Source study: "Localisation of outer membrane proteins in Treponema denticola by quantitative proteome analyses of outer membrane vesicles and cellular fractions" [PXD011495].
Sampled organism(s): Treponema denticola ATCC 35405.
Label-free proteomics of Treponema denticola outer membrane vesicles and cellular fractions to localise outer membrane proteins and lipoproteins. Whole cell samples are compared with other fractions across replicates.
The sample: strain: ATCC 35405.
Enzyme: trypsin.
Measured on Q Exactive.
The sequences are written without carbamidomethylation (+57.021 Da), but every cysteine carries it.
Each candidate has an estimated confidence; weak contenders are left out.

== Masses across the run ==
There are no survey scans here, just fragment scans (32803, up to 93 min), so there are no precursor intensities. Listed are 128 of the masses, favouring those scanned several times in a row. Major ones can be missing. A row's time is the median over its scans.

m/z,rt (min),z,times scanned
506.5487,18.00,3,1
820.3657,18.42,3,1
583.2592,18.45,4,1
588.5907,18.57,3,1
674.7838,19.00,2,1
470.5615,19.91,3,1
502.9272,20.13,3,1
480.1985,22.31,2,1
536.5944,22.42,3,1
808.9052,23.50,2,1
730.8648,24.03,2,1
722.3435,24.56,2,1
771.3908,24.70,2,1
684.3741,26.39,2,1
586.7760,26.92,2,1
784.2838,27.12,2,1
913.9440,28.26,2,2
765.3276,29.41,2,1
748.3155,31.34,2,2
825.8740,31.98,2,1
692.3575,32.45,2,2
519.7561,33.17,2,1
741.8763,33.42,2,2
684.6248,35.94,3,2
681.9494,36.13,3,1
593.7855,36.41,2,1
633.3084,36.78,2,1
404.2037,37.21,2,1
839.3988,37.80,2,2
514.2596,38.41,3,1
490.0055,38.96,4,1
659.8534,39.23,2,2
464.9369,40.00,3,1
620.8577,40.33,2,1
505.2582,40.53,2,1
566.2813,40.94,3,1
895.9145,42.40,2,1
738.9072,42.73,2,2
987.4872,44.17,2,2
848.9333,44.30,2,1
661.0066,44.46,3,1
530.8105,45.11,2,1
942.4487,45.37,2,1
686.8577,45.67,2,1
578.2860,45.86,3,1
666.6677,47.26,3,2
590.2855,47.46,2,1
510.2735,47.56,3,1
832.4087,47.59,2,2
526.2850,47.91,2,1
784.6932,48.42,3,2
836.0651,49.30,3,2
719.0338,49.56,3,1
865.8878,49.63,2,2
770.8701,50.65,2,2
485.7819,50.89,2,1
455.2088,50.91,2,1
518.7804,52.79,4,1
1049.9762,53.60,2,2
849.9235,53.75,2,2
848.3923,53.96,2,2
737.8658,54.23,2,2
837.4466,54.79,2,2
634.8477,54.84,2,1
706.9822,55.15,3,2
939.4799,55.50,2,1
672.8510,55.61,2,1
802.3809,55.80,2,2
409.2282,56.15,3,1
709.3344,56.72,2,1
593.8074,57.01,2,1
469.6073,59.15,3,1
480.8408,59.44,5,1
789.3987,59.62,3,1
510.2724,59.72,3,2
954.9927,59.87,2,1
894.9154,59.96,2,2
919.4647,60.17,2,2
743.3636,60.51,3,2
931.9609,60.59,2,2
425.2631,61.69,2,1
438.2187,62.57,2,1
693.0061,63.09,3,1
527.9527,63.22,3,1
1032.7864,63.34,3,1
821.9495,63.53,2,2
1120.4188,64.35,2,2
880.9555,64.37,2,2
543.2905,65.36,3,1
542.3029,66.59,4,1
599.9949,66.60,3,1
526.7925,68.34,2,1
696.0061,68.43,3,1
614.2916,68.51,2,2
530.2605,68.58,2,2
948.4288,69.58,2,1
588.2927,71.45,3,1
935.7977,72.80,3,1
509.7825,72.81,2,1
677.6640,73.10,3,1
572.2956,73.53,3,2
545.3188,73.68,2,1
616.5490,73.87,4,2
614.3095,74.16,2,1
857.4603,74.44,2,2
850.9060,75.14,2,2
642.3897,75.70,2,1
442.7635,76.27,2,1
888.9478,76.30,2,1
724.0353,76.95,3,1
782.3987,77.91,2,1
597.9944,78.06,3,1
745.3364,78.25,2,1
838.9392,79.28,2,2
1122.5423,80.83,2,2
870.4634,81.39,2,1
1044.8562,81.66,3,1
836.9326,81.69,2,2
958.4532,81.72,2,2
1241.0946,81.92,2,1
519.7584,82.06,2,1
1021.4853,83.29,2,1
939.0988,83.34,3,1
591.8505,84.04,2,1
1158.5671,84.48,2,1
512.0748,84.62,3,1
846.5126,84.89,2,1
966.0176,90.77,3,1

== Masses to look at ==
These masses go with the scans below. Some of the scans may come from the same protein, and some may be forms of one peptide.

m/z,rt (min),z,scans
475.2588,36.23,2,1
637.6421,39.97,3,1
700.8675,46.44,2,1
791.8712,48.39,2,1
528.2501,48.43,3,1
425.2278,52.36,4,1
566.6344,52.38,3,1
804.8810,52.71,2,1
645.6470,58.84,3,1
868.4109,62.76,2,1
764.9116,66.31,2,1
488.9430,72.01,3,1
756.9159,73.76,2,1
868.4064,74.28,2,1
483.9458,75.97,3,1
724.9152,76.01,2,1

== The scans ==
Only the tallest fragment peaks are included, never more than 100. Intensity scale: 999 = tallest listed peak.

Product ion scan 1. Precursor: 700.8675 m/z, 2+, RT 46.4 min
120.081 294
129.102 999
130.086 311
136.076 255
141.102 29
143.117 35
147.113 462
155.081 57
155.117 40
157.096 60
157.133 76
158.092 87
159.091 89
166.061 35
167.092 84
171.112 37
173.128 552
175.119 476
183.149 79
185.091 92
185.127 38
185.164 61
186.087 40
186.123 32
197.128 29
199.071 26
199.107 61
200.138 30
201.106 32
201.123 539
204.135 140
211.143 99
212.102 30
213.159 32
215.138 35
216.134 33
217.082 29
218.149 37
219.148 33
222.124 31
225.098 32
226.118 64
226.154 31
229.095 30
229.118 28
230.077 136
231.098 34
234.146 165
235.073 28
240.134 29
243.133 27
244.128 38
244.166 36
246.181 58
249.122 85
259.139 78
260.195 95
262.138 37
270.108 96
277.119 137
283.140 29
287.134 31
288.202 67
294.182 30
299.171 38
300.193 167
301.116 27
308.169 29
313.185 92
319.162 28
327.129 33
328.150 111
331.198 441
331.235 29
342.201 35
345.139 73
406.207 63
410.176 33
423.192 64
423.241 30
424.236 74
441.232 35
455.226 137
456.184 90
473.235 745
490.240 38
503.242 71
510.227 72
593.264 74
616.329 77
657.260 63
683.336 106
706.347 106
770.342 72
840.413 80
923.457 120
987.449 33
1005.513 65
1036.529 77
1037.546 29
Call: SLVLM[Oxidation]SHLGDPSK isolated at M+1 (near certain)
From: Phosphoglycerate kinase (pgk, P62421)
Peak annotations: 147.113 [y1], 234.146 [y2], 331.198 [y3], 503.242 [y5], 616.329 [y6], 840.413 [y8], 987.449 [y9], 201.123 [b2], 300.193 [b3], 129.102 [y1-H2O], 130.086 [y1-NH3], 216.134 [y2-H2O], 313.185 [y3-H2O], 923.457 [y9-CH4SO], 173.128 [a2], 270.108 [int GDP], 308.169 [int HLG]

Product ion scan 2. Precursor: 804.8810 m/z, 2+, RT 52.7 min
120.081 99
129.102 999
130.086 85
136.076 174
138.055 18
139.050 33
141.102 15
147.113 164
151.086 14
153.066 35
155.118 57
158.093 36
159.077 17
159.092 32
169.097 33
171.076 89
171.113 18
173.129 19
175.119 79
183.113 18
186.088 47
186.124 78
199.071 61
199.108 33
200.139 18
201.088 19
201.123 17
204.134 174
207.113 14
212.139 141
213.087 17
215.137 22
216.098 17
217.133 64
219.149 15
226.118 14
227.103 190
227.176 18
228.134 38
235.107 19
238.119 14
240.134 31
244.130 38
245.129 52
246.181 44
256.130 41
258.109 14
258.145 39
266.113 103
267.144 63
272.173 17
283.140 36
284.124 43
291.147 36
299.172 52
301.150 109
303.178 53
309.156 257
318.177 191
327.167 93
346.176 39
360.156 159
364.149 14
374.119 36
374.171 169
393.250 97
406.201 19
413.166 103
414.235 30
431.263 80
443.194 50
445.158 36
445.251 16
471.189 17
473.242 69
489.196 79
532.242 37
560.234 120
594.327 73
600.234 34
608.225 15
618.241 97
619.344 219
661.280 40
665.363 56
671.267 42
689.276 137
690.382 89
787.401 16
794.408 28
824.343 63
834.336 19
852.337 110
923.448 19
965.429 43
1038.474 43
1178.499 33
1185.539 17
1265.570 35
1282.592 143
Call: [Delta:H(2)C(2)]-DGKPFDEEAYINGK (very likely)
From: Phosphoglycerate kinase (pgk, P62421)
Peak annotations: 147.113 [y1], 204.134 [y2], 318.177 [y3], 431.263 [y4], 594.327 [y5], 665.363 [y6], 794.408 [y7], 923.448 [y8], 1038.474 [y9], 1185.539 [y10], 1282.592 [y11], 199.071 [b2], 327.167 [b3], 1178.499 [b10], 129.102 [y1-H2O], 130.086 [y1-NH3], 186.124 [y2-H2O], 301.150 [y3-NH3], 414.235 [y4-NH3], 1265.570 [y11-NH3], 309.156 [b3-H2O], 171.076 [a2], 299.172 [a3], 360.156 [int PFD], 364.149 [int EAY], 374.119 [int DEE], 445.158 [int DEEA], 489.196 [int PFDE], 618.241 [int PFDEE], 689.276 [int PFDEEA], 120.081 [imm(F)], 136.076 [imm(Y)]

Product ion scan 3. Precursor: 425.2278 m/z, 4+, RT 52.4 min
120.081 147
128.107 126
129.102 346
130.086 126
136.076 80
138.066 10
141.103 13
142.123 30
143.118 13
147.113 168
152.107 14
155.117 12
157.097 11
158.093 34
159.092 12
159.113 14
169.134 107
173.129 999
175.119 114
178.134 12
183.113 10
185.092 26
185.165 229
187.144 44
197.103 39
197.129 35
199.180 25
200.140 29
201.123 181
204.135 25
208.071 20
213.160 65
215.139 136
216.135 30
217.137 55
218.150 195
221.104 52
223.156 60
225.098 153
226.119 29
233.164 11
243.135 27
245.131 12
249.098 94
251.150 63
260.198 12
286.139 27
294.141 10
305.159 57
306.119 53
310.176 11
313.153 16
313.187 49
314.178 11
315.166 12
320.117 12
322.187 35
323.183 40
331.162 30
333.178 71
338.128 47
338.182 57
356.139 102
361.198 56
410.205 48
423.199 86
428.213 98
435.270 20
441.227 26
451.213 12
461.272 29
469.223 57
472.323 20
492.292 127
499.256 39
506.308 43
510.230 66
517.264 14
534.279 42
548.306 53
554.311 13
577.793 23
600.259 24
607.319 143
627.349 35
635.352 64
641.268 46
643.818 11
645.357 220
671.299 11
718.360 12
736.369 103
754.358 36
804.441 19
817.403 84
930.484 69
Call: SLVLMSHLGDPSKDAK (near certain)
From: Phosphoglycerate kinase (pgk, P62421)
Peak annotations: 147.113 [y1], 218.150 [y2], 333.178 [y3], 461.272 [y4], 548.306 [y5], 645.357 [y6], 323.183 [y6^2], 817.403 [y8], 930.484 [y9], 534.279 [y10^2], 577.793 [y11^2], 201.123 [b2], 129.102 [y1-H2O], 130.086 [y1-NH3], 200.140 [y2-H2O], 315.166 [y3-H2O], 627.349 [y6-H2O], 314.178 [y6-H2O^2], 183.113 [b2-H2O], 173.129 [a2], 286.139 [int LGD], 313.153 [int SKD-H2O], 313.187 [int PSK], 331.162 [int SKD], 338.128 [int MSH-H2O], 338.182 [int SHL], 356.139 [int MSH], 423.199 [int HLGD], 428.213 [int DPSK], 469.223 [int LMSH]

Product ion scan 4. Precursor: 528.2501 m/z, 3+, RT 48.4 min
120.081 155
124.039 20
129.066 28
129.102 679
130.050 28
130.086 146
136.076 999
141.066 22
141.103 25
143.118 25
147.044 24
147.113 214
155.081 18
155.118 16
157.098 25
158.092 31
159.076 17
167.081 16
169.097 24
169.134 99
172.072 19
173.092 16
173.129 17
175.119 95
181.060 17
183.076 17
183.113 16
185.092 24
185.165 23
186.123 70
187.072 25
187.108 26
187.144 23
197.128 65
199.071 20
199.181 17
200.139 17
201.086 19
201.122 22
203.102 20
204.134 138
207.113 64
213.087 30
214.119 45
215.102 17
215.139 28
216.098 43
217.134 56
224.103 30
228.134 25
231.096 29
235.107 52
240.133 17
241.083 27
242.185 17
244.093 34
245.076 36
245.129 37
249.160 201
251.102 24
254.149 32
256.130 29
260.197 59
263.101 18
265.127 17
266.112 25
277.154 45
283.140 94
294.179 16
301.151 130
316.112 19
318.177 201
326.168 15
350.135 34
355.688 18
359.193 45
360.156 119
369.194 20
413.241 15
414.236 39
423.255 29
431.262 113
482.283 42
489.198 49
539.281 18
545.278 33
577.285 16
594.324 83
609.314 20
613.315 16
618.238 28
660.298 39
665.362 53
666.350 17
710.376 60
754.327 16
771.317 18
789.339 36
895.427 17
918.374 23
Against scan 2, this peptide measures about 26.02 Da lighter. Shared peaks include scan 2's y1, y2, y3, y4, y5 and y6. Shifted by that mass: scan 2's b3 to 301.151.
Call: DGKPFDEEAYINGK (near certain)
From: Phosphoglycerate kinase (pgk, P62421)
Peak annotations: 147.113 [y1], 204.134 [y2], 318.177 [y3], 431.262 [y4], 594.324 [y5], 665.362 [y6], 301.151 [b3], 660.298 [b6], 789.339 [b7], 129.102 [y1-H2O], 130.086 [y1-NH3], 186.123 [y2-H2O], 187.108 [y2-NH3], 414.236 [y4-NH3], 283.140 [b3-H2O], 172.072 [int NG], 173.092 [int EA-CO], 183.076 [int EA-H2O], 200.139 [int IN-CO], 201.086 [int EA], 207.113 [int AY-CO], 217.134 [int PF-CO], 228.134 [int IN], 235.107 [int AY], 245.076 [int DE], 245.129 [int PF], 249.160 [int YI-CO], 263.101 [int FD], 277.154 [int YI], 360.156 [int PFD], 489.198 [int PFDE], 618.238 [int PFDEE], 120.081 [imm(F)], 136.076 [imm(Y)]

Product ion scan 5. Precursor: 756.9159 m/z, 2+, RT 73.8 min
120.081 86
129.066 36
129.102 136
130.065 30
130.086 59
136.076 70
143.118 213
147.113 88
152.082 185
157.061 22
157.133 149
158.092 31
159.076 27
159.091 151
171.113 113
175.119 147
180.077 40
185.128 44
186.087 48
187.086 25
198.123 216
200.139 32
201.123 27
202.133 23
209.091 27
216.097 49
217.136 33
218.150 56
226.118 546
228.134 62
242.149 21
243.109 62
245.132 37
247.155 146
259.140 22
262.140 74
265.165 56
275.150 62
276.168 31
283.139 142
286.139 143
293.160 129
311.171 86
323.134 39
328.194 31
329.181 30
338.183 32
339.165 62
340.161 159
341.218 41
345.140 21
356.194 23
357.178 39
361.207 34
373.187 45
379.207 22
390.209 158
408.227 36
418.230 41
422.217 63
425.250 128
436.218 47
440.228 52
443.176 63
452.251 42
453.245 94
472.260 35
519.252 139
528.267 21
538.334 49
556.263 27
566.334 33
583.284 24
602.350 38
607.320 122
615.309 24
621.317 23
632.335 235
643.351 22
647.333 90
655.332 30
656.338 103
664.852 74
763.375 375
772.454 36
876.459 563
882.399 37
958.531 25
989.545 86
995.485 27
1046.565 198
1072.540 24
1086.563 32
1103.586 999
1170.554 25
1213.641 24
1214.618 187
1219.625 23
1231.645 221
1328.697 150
Call: ALPQGGILMLENTR (near certain)
From: Phosphoglycerate kinase (pgk, P62421)
Peak annotations: 175.119 [y1], 276.168 [y2], 390.209 [y3], 519.252 [y4], 632.335 [y5], 763.375 [y6], 876.459 [y7], 989.545 [y8], 1046.565 [y9], 1103.586 [y10], 1231.645 [y11], 1328.697 [y12], 664.852 [y12^2], 185.128 [b2], 158.092 [y1-NH3], 259.140 [y2-NH3], 615.309 [y5-NH3], 1086.563 [y10-NH3], 1213.641 [y11-H2O], 1214.618 [y11-NH3], 607.320 [y11-H2O^2], 656.338 [y12-NH3^2], 157.133 [a2], 186.087 [int QG], 198.123 [int PQ-CO], 216.097 [int NT], 217.136 [int LM-CO], 226.118 [int PQ], 228.134 [int GGI], 243.109 [int QGG], 245.132 [int LM], 283.139 [int PQG], 340.161 [int PQGG], 341.218 [int GGIL], 345.140 [int ENT], 356.194 [int QGGI], 453.245 [int PQGGI]
Probable co-eluting peptide: AVDAWSQEAGASHWAVAGLVDK/3 at m/z 756.71, with 147.113 [y1], 171.113 [b2], 262.140 [y2], 286.139 [b3], 357.178 [b4], 361.207 [y3], 602.350 [y6], 772.454 [y8], 958.531 [y9]

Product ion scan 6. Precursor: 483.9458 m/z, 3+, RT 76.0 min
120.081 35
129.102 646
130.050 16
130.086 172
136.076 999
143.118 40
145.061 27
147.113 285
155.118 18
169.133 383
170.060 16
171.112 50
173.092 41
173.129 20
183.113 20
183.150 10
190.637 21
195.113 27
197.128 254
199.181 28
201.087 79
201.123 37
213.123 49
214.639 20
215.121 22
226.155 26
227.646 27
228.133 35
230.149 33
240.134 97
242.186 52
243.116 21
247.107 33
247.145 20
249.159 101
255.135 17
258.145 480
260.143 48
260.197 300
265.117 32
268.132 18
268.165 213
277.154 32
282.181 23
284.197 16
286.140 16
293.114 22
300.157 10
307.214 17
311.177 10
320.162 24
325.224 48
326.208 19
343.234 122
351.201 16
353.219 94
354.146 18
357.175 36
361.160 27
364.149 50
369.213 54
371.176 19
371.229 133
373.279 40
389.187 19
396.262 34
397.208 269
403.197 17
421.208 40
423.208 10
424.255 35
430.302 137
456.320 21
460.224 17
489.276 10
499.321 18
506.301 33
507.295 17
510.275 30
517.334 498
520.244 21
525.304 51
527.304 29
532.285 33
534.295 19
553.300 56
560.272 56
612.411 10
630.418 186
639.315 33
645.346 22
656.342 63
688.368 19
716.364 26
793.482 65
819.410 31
Call: MKPVAEYLSGLLK isolated at M+1 (near certain)
From: Phosphoglycerate kinase (pgk, P62421)
Peak annotations: 147.113 [y1], 260.197 [y2], 373.279 [y3], 430.302 [y4], 517.334 [y5], 630.418 [y6], 793.482 [y7], 260.143 [b2], 527.304 [b5], 656.342 [b6], 819.410 [b7], 129.102 [y1-H2O], 130.086 [y1-NH3], 242.186 [y2-H2O], 499.321 [y5-H2O], 612.411 [y6-H2O], 243.116 [b2-NH3], 639.315 [b6-NH3], 320.162 [b6-NH3^2], 240.134 [int LSG-H2O], 258.145 [int LSG], 268.165 [int PVA], 284.197 [int GLL], 300.157 [int VAE], 325.224 [int KPV], 364.149 [int AEY], 371.229 [int LSGL], 396.262 [int KPVA], 397.208 [int PVAE], 421.208 [int YLSG], 560.272 [int PVAEY], 136.076 [imm(Y)]

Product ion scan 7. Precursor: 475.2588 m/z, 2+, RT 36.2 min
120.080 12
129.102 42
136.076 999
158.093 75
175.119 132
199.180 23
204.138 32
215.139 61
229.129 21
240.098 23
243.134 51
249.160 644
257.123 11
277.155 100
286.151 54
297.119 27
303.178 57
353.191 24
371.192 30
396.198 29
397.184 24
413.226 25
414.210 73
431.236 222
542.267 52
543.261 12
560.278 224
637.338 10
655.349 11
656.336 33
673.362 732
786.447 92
Call: YILEQGAR (near certain)
From: Phosphoglycerate kinase (pgk, P62421)
Peak annotations: 175.119 [y1], 303.178 [y3], 431.236 [y4], 560.278 [y5], 673.362 [y6], 786.447 [y7], 277.155 [b2], 158.093 [y1-NH3], 229.129 [y2-NH3], 286.151 [y3-NH3], 413.226 [y4-H2O], 414.210 [y4-NH3], 542.267 [y5-H2O], 655.349 [y6-H2O], 656.336 [y6-NH3], 249.160 [a2], 215.139 [int LE-CO], 243.134 [int LE], 257.123 [int QGA], 371.192 [int LEQ], 136.076 [imm(Y)]

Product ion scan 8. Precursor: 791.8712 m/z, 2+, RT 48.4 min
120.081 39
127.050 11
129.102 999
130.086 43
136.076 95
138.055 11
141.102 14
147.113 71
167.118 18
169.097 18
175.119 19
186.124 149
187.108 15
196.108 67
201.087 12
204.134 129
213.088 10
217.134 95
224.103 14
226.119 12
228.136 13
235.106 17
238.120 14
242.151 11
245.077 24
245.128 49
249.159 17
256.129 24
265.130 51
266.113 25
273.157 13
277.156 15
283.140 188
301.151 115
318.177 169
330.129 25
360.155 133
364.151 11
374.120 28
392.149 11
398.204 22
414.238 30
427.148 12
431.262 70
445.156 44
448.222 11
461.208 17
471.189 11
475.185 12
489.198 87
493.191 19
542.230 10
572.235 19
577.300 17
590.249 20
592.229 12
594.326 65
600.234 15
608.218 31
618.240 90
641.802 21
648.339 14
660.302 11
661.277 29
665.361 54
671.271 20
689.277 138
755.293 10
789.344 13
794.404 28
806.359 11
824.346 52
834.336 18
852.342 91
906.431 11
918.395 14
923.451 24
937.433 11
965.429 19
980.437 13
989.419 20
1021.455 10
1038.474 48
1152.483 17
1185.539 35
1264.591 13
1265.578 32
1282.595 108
The same neutral mass as scan 4, at another charge and at about the same time. The peaks in common include that scan's b6, b7, y1, y2, y3, y4, y5 and y6.
Call: DGKPFDEEAYINGK (near certain)
From: Phosphoglycerate kinase (pgk, P62421)
Peak annotations: 147.113 [y1], 204.134 [y2], 318.177 [y3], 431.262 [y4], 594.326 [y5], 665.361 [y6], 794.404 [y7], 923.451 [y8], 1038.474 [y9], 1185.539 [y10], 1282.595 [y11], 641.802 [y11^2], 301.151 [b3], 398.204 [b4], 660.302 [b6], 789.344 [b7], 989.419 [b9], 1152.483 [b10], 1265.578 [b11], 129.102 [y1-H2O], 130.086 [y1-NH3], 186.124 [y2-H2O], 187.108 [y2-NH3], 414.238 [y4-NH3], 577.300 [y5-NH3], 648.339 [y6-NH3], 1021.455 [y9-NH3], 1264.591 [y11-H2O], 283.140 [b3-H2O], 273.157 [a3], 330.129 [int EEA], 360.155 [int PFD], 364.151 [int EAY], 374.120 [int DEE], 392.149 [int FDE], 445.156 [int DEEA], 448.222 [int YING], 489.198 [int PFDE], 493.191 [int EEAY], 618.240 [int PFDEE], 689.277 [int PFDEEA], 120.081 [imm(F)], 136.076 [imm(Y)]

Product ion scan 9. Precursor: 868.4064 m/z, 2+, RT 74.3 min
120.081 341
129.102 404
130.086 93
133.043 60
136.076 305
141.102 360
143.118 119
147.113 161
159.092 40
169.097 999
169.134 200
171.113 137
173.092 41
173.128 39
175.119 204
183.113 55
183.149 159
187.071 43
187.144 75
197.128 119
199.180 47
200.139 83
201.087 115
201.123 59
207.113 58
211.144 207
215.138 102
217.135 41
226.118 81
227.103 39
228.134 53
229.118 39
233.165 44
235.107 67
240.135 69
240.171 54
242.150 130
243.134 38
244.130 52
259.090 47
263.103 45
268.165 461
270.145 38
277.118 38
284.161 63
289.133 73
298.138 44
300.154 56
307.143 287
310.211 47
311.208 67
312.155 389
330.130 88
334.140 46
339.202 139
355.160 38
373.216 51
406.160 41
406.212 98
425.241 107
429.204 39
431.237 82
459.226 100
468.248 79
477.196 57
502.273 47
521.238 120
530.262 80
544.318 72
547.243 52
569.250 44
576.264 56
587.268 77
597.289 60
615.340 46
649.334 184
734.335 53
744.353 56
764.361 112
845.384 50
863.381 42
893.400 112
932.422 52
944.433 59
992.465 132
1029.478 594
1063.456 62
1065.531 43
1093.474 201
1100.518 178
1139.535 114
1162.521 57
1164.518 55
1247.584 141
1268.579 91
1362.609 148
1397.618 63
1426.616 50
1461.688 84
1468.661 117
Call: LPVDFAPSCM[Oxidation]GQLER (very likely)
From: Phosphoglycerate kinase (pgk, P62421)
Peak annotations: 175.119 [y1], 1093.474 [y9], 547.243 [y9^2], 1164.518 [y10], 1426.616 [y12], 211.144 [b2], 310.211 [b3], 425.241 [b4], 932.422 [y8-CH4SO], 1029.478 [y9-CH4SO], 1100.518 [y10-CH4SO], 1247.584 [y11-CH4SO], 1362.609 [y12-CH4SO], 1461.688 [y13-CH4SO], 183.149 [a2], 120.081 [imm(F)], 133.043 [imm(C(cam))]

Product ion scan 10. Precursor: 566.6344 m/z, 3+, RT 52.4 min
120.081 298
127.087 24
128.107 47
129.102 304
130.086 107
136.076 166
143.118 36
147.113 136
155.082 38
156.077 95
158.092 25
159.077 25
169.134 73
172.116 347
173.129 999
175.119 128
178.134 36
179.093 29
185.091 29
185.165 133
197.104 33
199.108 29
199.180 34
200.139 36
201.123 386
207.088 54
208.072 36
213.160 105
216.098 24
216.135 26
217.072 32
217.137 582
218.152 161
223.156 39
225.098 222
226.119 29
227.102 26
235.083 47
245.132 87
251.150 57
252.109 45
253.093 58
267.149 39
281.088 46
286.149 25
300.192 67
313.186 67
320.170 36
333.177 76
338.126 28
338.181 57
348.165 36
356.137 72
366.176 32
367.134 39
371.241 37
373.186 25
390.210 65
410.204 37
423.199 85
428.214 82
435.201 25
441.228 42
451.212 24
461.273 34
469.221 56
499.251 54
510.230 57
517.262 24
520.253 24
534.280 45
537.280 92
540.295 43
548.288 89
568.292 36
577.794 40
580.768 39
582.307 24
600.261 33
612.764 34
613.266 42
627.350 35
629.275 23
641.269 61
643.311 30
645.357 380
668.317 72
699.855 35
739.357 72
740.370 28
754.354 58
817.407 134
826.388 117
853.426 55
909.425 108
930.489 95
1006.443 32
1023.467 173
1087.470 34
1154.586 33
Same neutral mass as scan 3, at another charge and at about the same time. The peaks in common include scan 3's y2, y3, y4, y6, y8, y9, y10^2 and y11^2.
Call: SLVLMSHLGDPSKDAK (near certain)
From: Phosphoglycerate kinase (pgk, P62421)
Peak annotations: 147.113 [y1], 218.152 [y2], 333.177 [y3], 461.273 [y4], 645.357 [y6], 817.407 [y8], 930.489 [y9], 534.280 [y10^2], 1154.586 [y11], 577.794 [y11^2], 643.311 [y12^2], 699.855 [y13^2], 201.123 [b2], 300.192 [b3], 129.102 [y1-H2O], 130.086 [y1-NH3], 200.139 [y2-H2O], 627.350 [y6-H2O], 173.129 [a2], 313.186 [int PSK], 320.170 [int SHL-H2O], 338.126 [int MSH-H2O], 338.181 [int SHL], 356.137 [int MSH], 423.199 [int HLGD], 428.214 [int DPSK], 469.221 [int LMSH], 499.251 [int PSKDA]

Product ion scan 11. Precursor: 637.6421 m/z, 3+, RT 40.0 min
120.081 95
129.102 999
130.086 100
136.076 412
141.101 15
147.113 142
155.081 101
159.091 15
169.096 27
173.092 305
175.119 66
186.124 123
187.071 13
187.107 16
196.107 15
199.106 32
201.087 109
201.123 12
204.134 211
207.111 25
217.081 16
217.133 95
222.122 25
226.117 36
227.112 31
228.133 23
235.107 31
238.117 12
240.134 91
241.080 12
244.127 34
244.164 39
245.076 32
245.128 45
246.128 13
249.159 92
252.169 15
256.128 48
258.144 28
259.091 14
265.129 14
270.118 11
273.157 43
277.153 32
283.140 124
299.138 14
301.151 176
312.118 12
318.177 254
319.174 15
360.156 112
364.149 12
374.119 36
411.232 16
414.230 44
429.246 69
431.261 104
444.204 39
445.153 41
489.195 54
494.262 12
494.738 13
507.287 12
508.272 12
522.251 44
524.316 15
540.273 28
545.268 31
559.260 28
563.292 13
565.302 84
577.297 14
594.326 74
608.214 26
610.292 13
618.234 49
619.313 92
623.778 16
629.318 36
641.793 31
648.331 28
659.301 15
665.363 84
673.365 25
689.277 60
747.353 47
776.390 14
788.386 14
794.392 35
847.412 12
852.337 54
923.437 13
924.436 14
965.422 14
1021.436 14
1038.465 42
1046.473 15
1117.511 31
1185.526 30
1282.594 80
Compared with scan 4, the neutral mass is about 328.18 Da heavier. Recurring here: that scan's y1, y2, y3, y4, y5 and y6. Shifted by that mass: that scan's b3 to 629.318 (b6 here), b7 to 1117.511 (b10 here).
Call: AEKDGKPFDEEAYINGK (near certain)
From: Phosphoglycerate kinase (pgk, P62421)
Peak annotations: 147.113 [y1], 204.134 [y2], 318.177 [y3], 431.261 [y4], 594.326 [y5], 665.363 [y6], 794.392 [y7], 923.437 [y8], 1038.465 [y9], 1185.526 [y10], 1282.594 [y11], 641.793 [y11^2], 201.087 [b2], 444.204 [b4], 629.318 [b6], 494.738 [b9^2], 1117.511 [b10], 559.260 [b10^2], 623.778 [b11^2], 659.301 [b12^2], 129.102 [y1-H2O], 130.086 [y1-NH3], 186.124 [y2-H2O], 187.107 [y2-NH3], 301.151 [y3-NH3], 414.230 [y4-NH3], 577.297 [y5-NH3], 648.331 [y6-NH3], 776.390 [y7-H2O], 1021.436 [y9-NH3], 847.412 [y15-NH3^2], 173.092 [a2], 207.111 [int AY-CO], 217.081 [int DE-CO], 217.133 [int PF-CO], 228.133 [int IN], 235.107 [int AY], 240.134 [int EK-H2O], 241.080 [int EE-H2O], 244.127 [int KD], 245.076 [int DE], 245.128 [int PF], 249.159 [int YI-CO], 258.144 [int EK], 259.091 [int EE], 277.153 [int YI], 360.156 [int PFD], 364.149 [int EAY], 374.119 [int DEE], 429.246 [int KDGK], 445.153 [int DEEA], 489.195 [int PFDE], 618.234 [int PFDEE], 689.277 [int PFDEEA], 120.081 [imm(F)], 136.076 [imm(Y)], 924.436 [y8 iso1]

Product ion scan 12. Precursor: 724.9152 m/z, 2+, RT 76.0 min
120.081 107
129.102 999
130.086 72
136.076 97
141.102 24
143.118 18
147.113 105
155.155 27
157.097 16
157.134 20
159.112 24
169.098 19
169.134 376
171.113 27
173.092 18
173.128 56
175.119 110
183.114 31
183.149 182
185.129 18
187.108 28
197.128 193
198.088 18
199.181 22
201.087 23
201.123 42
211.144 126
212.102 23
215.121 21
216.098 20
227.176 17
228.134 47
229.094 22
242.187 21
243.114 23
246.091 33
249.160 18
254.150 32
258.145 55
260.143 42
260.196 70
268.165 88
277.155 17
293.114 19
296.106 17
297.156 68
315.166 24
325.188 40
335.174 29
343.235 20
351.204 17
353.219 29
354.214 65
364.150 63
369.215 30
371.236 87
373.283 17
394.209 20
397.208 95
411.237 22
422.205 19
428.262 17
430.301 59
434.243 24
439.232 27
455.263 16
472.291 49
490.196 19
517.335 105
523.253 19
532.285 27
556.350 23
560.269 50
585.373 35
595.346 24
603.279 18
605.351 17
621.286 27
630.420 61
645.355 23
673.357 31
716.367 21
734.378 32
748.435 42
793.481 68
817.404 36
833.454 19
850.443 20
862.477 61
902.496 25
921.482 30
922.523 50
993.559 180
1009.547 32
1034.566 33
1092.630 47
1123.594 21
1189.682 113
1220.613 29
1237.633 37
Call: MKPVAEYLSGLLK (near certain)
From: Phosphoglycerate kinase (pgk, P62421)
Peak annotations: 147.113 [y1], 260.196 [y2], 373.283 [y3], 430.301 [y4], 517.335 [y5], 630.420 [y6], 793.481 [y7], 922.523 [y8], 993.559 [y9], 1092.630 [y10], 1189.682 [y11], 595.346 [y11^2], 260.143 [b2], 129.102 [y1-H2O], 130.086 [y1-NH3], 242.187 [y2-H2O], 243.114 [b2-NH3], 439.232 [b4-NH3], 258.145 [int LSG], 268.165 [int PVA], 364.150 [int AEY], 397.208 [int PVAE], 560.269 [int PVAEY], 673.357 [int PVAEYL], 136.076 [imm(Y)]

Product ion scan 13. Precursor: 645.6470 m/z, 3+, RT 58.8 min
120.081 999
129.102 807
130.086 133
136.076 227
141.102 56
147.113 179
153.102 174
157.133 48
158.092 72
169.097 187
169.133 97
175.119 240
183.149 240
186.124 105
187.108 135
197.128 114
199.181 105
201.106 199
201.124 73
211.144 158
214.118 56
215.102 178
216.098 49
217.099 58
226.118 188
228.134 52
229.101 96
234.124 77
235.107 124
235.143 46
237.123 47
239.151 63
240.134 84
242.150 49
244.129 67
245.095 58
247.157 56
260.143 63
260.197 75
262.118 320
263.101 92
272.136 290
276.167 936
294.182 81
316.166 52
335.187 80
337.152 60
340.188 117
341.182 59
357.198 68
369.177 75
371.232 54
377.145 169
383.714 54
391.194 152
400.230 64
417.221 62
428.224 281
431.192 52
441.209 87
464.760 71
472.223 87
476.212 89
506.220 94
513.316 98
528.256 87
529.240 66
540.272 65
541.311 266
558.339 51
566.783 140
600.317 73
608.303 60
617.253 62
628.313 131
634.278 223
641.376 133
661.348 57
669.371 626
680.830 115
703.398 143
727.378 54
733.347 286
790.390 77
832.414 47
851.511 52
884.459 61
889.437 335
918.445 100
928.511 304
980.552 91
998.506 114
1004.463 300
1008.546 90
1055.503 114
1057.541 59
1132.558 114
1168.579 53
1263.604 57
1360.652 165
Call: VDFNVPMKDGVVQDDTR (near certain)
From: Phosphoglycerate kinase (pgk, P62421)
Peak annotations: 175.119 [y1], 276.167 [y2], 391.194 [y3], 506.220 [y4], 634.278 [y5], 733.347 [y6], 832.414 [y7], 889.437 [y8], 1004.463 [y9], 1132.558 [y10], 566.783 [y10^2], 1263.604 [y11], 1360.652 [y12], 680.830 [y12^2], 215.102 [b2], 476.212 [b4], 158.092 [y1-NH3], 617.253 [y5-NH3], 187.108 [a2], 357.198 [int PMK], 377.145 [int DFN], 472.223 [int PMKD], 529.240 [int PMKDG], 628.313 [int PMKDGV], 120.081 [imm(F)]

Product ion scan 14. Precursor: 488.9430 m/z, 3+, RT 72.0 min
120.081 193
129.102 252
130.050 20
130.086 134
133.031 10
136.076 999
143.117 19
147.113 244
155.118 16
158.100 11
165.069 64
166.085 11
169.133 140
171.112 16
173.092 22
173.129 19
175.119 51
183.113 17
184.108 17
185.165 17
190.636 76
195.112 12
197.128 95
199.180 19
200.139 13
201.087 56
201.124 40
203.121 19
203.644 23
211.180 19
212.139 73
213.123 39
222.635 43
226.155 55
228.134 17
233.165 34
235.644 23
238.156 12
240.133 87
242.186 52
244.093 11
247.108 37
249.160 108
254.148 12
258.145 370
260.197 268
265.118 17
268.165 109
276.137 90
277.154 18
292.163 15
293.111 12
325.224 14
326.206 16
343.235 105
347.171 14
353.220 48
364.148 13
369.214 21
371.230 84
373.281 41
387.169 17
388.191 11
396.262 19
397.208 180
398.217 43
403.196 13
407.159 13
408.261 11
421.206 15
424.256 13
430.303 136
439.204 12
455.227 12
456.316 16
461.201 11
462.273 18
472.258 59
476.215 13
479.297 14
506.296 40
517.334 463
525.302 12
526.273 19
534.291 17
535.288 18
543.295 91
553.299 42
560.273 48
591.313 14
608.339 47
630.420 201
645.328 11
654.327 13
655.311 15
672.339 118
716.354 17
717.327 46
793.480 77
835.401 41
Against scan 12, this peptide measures about 15.99 Da heavier. Shared peaks include that scan's y1, y2, y3, y4, y5, y6 and y7. Shifted by that mass: scan 12's b2 to 276.137.
Call: M[Oxidation]KPVAEYLSGLLK (near certain)
From: Phosphoglycerate kinase (pgk, P62421)
Peak annotations: 147.113 [y1], 260.197 [y2], 373.281 [y3], 430.303 [y4], 517.334 [y5], 630.420 [y6], 793.480 [y7], 276.137 [b2], 472.258 [b4], 543.295 [b5], 672.339 [b6], 835.401 [b7], 129.102 [y1-H2O], 130.086 [y1-NH3], 242.186 [y2-H2O], 212.139 [b2-CH4SO], 408.261 [b4-CH4SO], 455.227 [b4-NH3], 479.297 [b5-CH4SO], 526.273 [b5-NH3], 608.339 [b6-CH4SO], 654.327 [b6-H2O], 655.311 [b6-NH3], 143.117 [int VA-CO], 169.133 [int PV-CO], 171.112 [int VA], 173.092 [int AE-CO], 173.129 [int LS-CO], 183.113 [int LS-H2O], 197.128 [int PV], 201.087 [int AE], 201.124 [int LS], 226.155 [int KP], 240.133 [int LSG-H2O], 249.160 [int YL-CO], 258.145 [int LSG], 265.118 [int EY-CO], 268.165 [int PVA], 277.154 [int YL], 293.111 [int EY], 325.224 [int KPV], 364.148 [int AEY], 371.230 [int LSGL], 396.262 [int KPVA], 397.208 [int PVAE], 421.206 [int YLSG], 560.273 [int PVAEY], 136.076 [imm(Y)]

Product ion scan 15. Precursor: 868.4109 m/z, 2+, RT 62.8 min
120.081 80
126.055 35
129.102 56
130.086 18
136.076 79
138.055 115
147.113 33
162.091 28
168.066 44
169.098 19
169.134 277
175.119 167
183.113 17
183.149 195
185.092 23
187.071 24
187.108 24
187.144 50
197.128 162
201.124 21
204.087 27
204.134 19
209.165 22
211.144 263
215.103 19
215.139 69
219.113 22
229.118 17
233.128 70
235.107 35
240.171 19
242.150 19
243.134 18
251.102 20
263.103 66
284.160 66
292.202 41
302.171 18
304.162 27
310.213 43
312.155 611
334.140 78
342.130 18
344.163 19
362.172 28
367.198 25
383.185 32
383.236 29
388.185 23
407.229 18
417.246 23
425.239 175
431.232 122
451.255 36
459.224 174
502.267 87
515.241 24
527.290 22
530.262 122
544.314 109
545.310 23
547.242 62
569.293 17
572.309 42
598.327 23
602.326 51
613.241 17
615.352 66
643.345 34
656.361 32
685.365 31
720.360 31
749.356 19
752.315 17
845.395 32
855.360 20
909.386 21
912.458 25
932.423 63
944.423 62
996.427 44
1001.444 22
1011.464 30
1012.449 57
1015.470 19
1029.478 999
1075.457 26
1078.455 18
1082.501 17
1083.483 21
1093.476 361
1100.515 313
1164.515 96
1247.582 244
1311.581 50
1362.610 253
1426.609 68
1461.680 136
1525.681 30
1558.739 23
The same precursor as scan 9, but 12 min earlier. Shared peaks include that scan's b2, b3, b4, y1, y9, y9^2, y10 and y12.
Call: LPVDFAPSCM[Oxidation]GQLER (near certain)
From: Phosphoglycerate kinase (pgk, P62421)
Peak annotations: 175.119 [y1], 304.162 [y2], 417.246 [y3], 602.326 [y5], 749.356 [y6], 909.386 [y7], 996.427 [y8], 1093.476 [y9], 547.242 [y9^2], 1164.515 [y10], 1311.581 [y11], 1426.609 [y12], 1525.681 [y13], 211.144 [b2], 310.213 [b3], 425.239 [b4], 572.309 [b5], 643.345 [b6], 527.290 [y4-H2O], 685.365 [y6-CH4SO], 845.395 [y7-CH4SO], 932.423 [y8-CH4SO], 1029.478 [y9-CH4SO], 1075.457 [y9-H2O], 515.241 [y9-CH4SO^2], 1100.515 [y10-CH4SO], 1247.582 [y11-CH4SO], 1362.610 [y12-CH4SO], 1461.680 [y13-CH4SO], 1558.739 [y14-CH4SO], 292.202 [b3-H2O], 407.229 [b4-H2O], 183.149 [a2], 544.314 [a5], 615.352 [a6], 312.155 [int PVD], 334.140 [int DFA], 362.172 [int VDF], 459.224 [int PVDF], 530.262 [int PVDFA], 120.081 [imm(F)]

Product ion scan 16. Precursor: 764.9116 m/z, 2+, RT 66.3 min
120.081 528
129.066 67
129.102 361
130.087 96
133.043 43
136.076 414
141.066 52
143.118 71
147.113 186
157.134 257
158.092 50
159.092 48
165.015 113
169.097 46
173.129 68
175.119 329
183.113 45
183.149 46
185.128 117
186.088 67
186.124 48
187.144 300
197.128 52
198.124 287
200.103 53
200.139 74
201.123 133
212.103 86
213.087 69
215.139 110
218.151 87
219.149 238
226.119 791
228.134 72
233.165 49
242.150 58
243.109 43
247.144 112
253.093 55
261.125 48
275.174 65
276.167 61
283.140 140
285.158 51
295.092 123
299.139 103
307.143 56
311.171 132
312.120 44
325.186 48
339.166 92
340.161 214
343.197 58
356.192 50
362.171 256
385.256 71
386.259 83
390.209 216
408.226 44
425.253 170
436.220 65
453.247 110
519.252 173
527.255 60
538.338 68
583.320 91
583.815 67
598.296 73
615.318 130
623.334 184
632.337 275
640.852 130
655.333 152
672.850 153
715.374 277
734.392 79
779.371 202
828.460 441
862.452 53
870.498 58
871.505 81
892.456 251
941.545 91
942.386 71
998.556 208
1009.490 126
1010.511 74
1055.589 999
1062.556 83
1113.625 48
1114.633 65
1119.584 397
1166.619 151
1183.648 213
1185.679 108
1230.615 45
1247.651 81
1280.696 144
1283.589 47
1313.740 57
Against scan 5, this peptide measures about 15.99 Da heavier. The peaks in common include scan 5's b2, y1, y2, y3, y4 and y5. Shifted by that mass: scan 5's y6 to 779.371, y7 to 892.456, y9 to 1062.556, y10 to 1119.584, y11 to 1247.651.
Call: ALPQGGILM[Oxidation]LENTR (near certain)
From: Phosphoglycerate kinase (pgk, P62421)
Peak annotations: 175.119 [y1], 276.167 [y2], 390.209 [y3], 519.252 [y4], 632.337 [y5], 779.371 [y6], 892.456 [y7], 1062.556 [y9], 1119.584 [y10], 1247.651 [y11], 672.850 [y12^2], 185.128 [b2], 158.092 [y1-NH3], 715.374 [y6-CH4SO], 828.460 [y7-CH4SO], 941.545 [y8-CH4SO], 998.556 [y9-CH4SO], 1055.589 [y10-CH4SO], 1183.648 [y11-CH4SO], 1230.615 [y11-NH3], 1280.696 [y12-CH4SO], 640.852 [y12-CH4SO^2], 157.134 [a2], 228.134 [int GGI], 243.109 [int QGG], 283.140 [int PQG], 340.161 [int PQGG], 356.192 [int QGGI], 453.247 [int PQGGI]

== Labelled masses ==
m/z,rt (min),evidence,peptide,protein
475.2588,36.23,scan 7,YILEQGAR,pgk
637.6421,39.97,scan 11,AEKDGKPFDEEAYINGK,pgk
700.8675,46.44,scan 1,SLVLM[Oxidation]SHLGDPSK isolated at M+1,pgk
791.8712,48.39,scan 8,DGKPFDEEAYINGK,pgk
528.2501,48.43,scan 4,DGKPFDEEAYINGK,pgk
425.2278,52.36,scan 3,SLVLMSHLGDPSKDAK,pgk
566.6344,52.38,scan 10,SLVLMSHLGDPSKDAK,pgk
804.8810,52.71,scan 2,[Delta:H(2)C(2)]-DGKPFDEEAYINGK,pgk
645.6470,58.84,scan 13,VDFNVPMKDGVVQDDTR,pgk
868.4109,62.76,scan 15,LPVDFAPSCM[Oxidation]GQLER,pgk
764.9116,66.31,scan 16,ALPQGGILM[Oxidation]LENTR,pgk
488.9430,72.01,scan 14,M[Oxidation]KPVAEYLSGLLK,pgk
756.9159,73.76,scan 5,ALPQGGILMLENTR,pgk
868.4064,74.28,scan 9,LPVDFAPSCM[Oxidation]GQLER,pgk
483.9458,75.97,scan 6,MKPVAEYLSGLLK isolated at M+1,pgk
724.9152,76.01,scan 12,MKPVAEYLSGLLK,pgk

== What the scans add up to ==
- Scans 1, 2, 3, 4, 5, 6, 7, 8, 9, 10, 11, 12, 13, 14, 15 and 16: 9 peptides of Phosphoglycerate kinase (pgk, P62421). These scans cover residues 19-35, 45-68, 74-90, 93-120 and 123-136 of its 419 residues.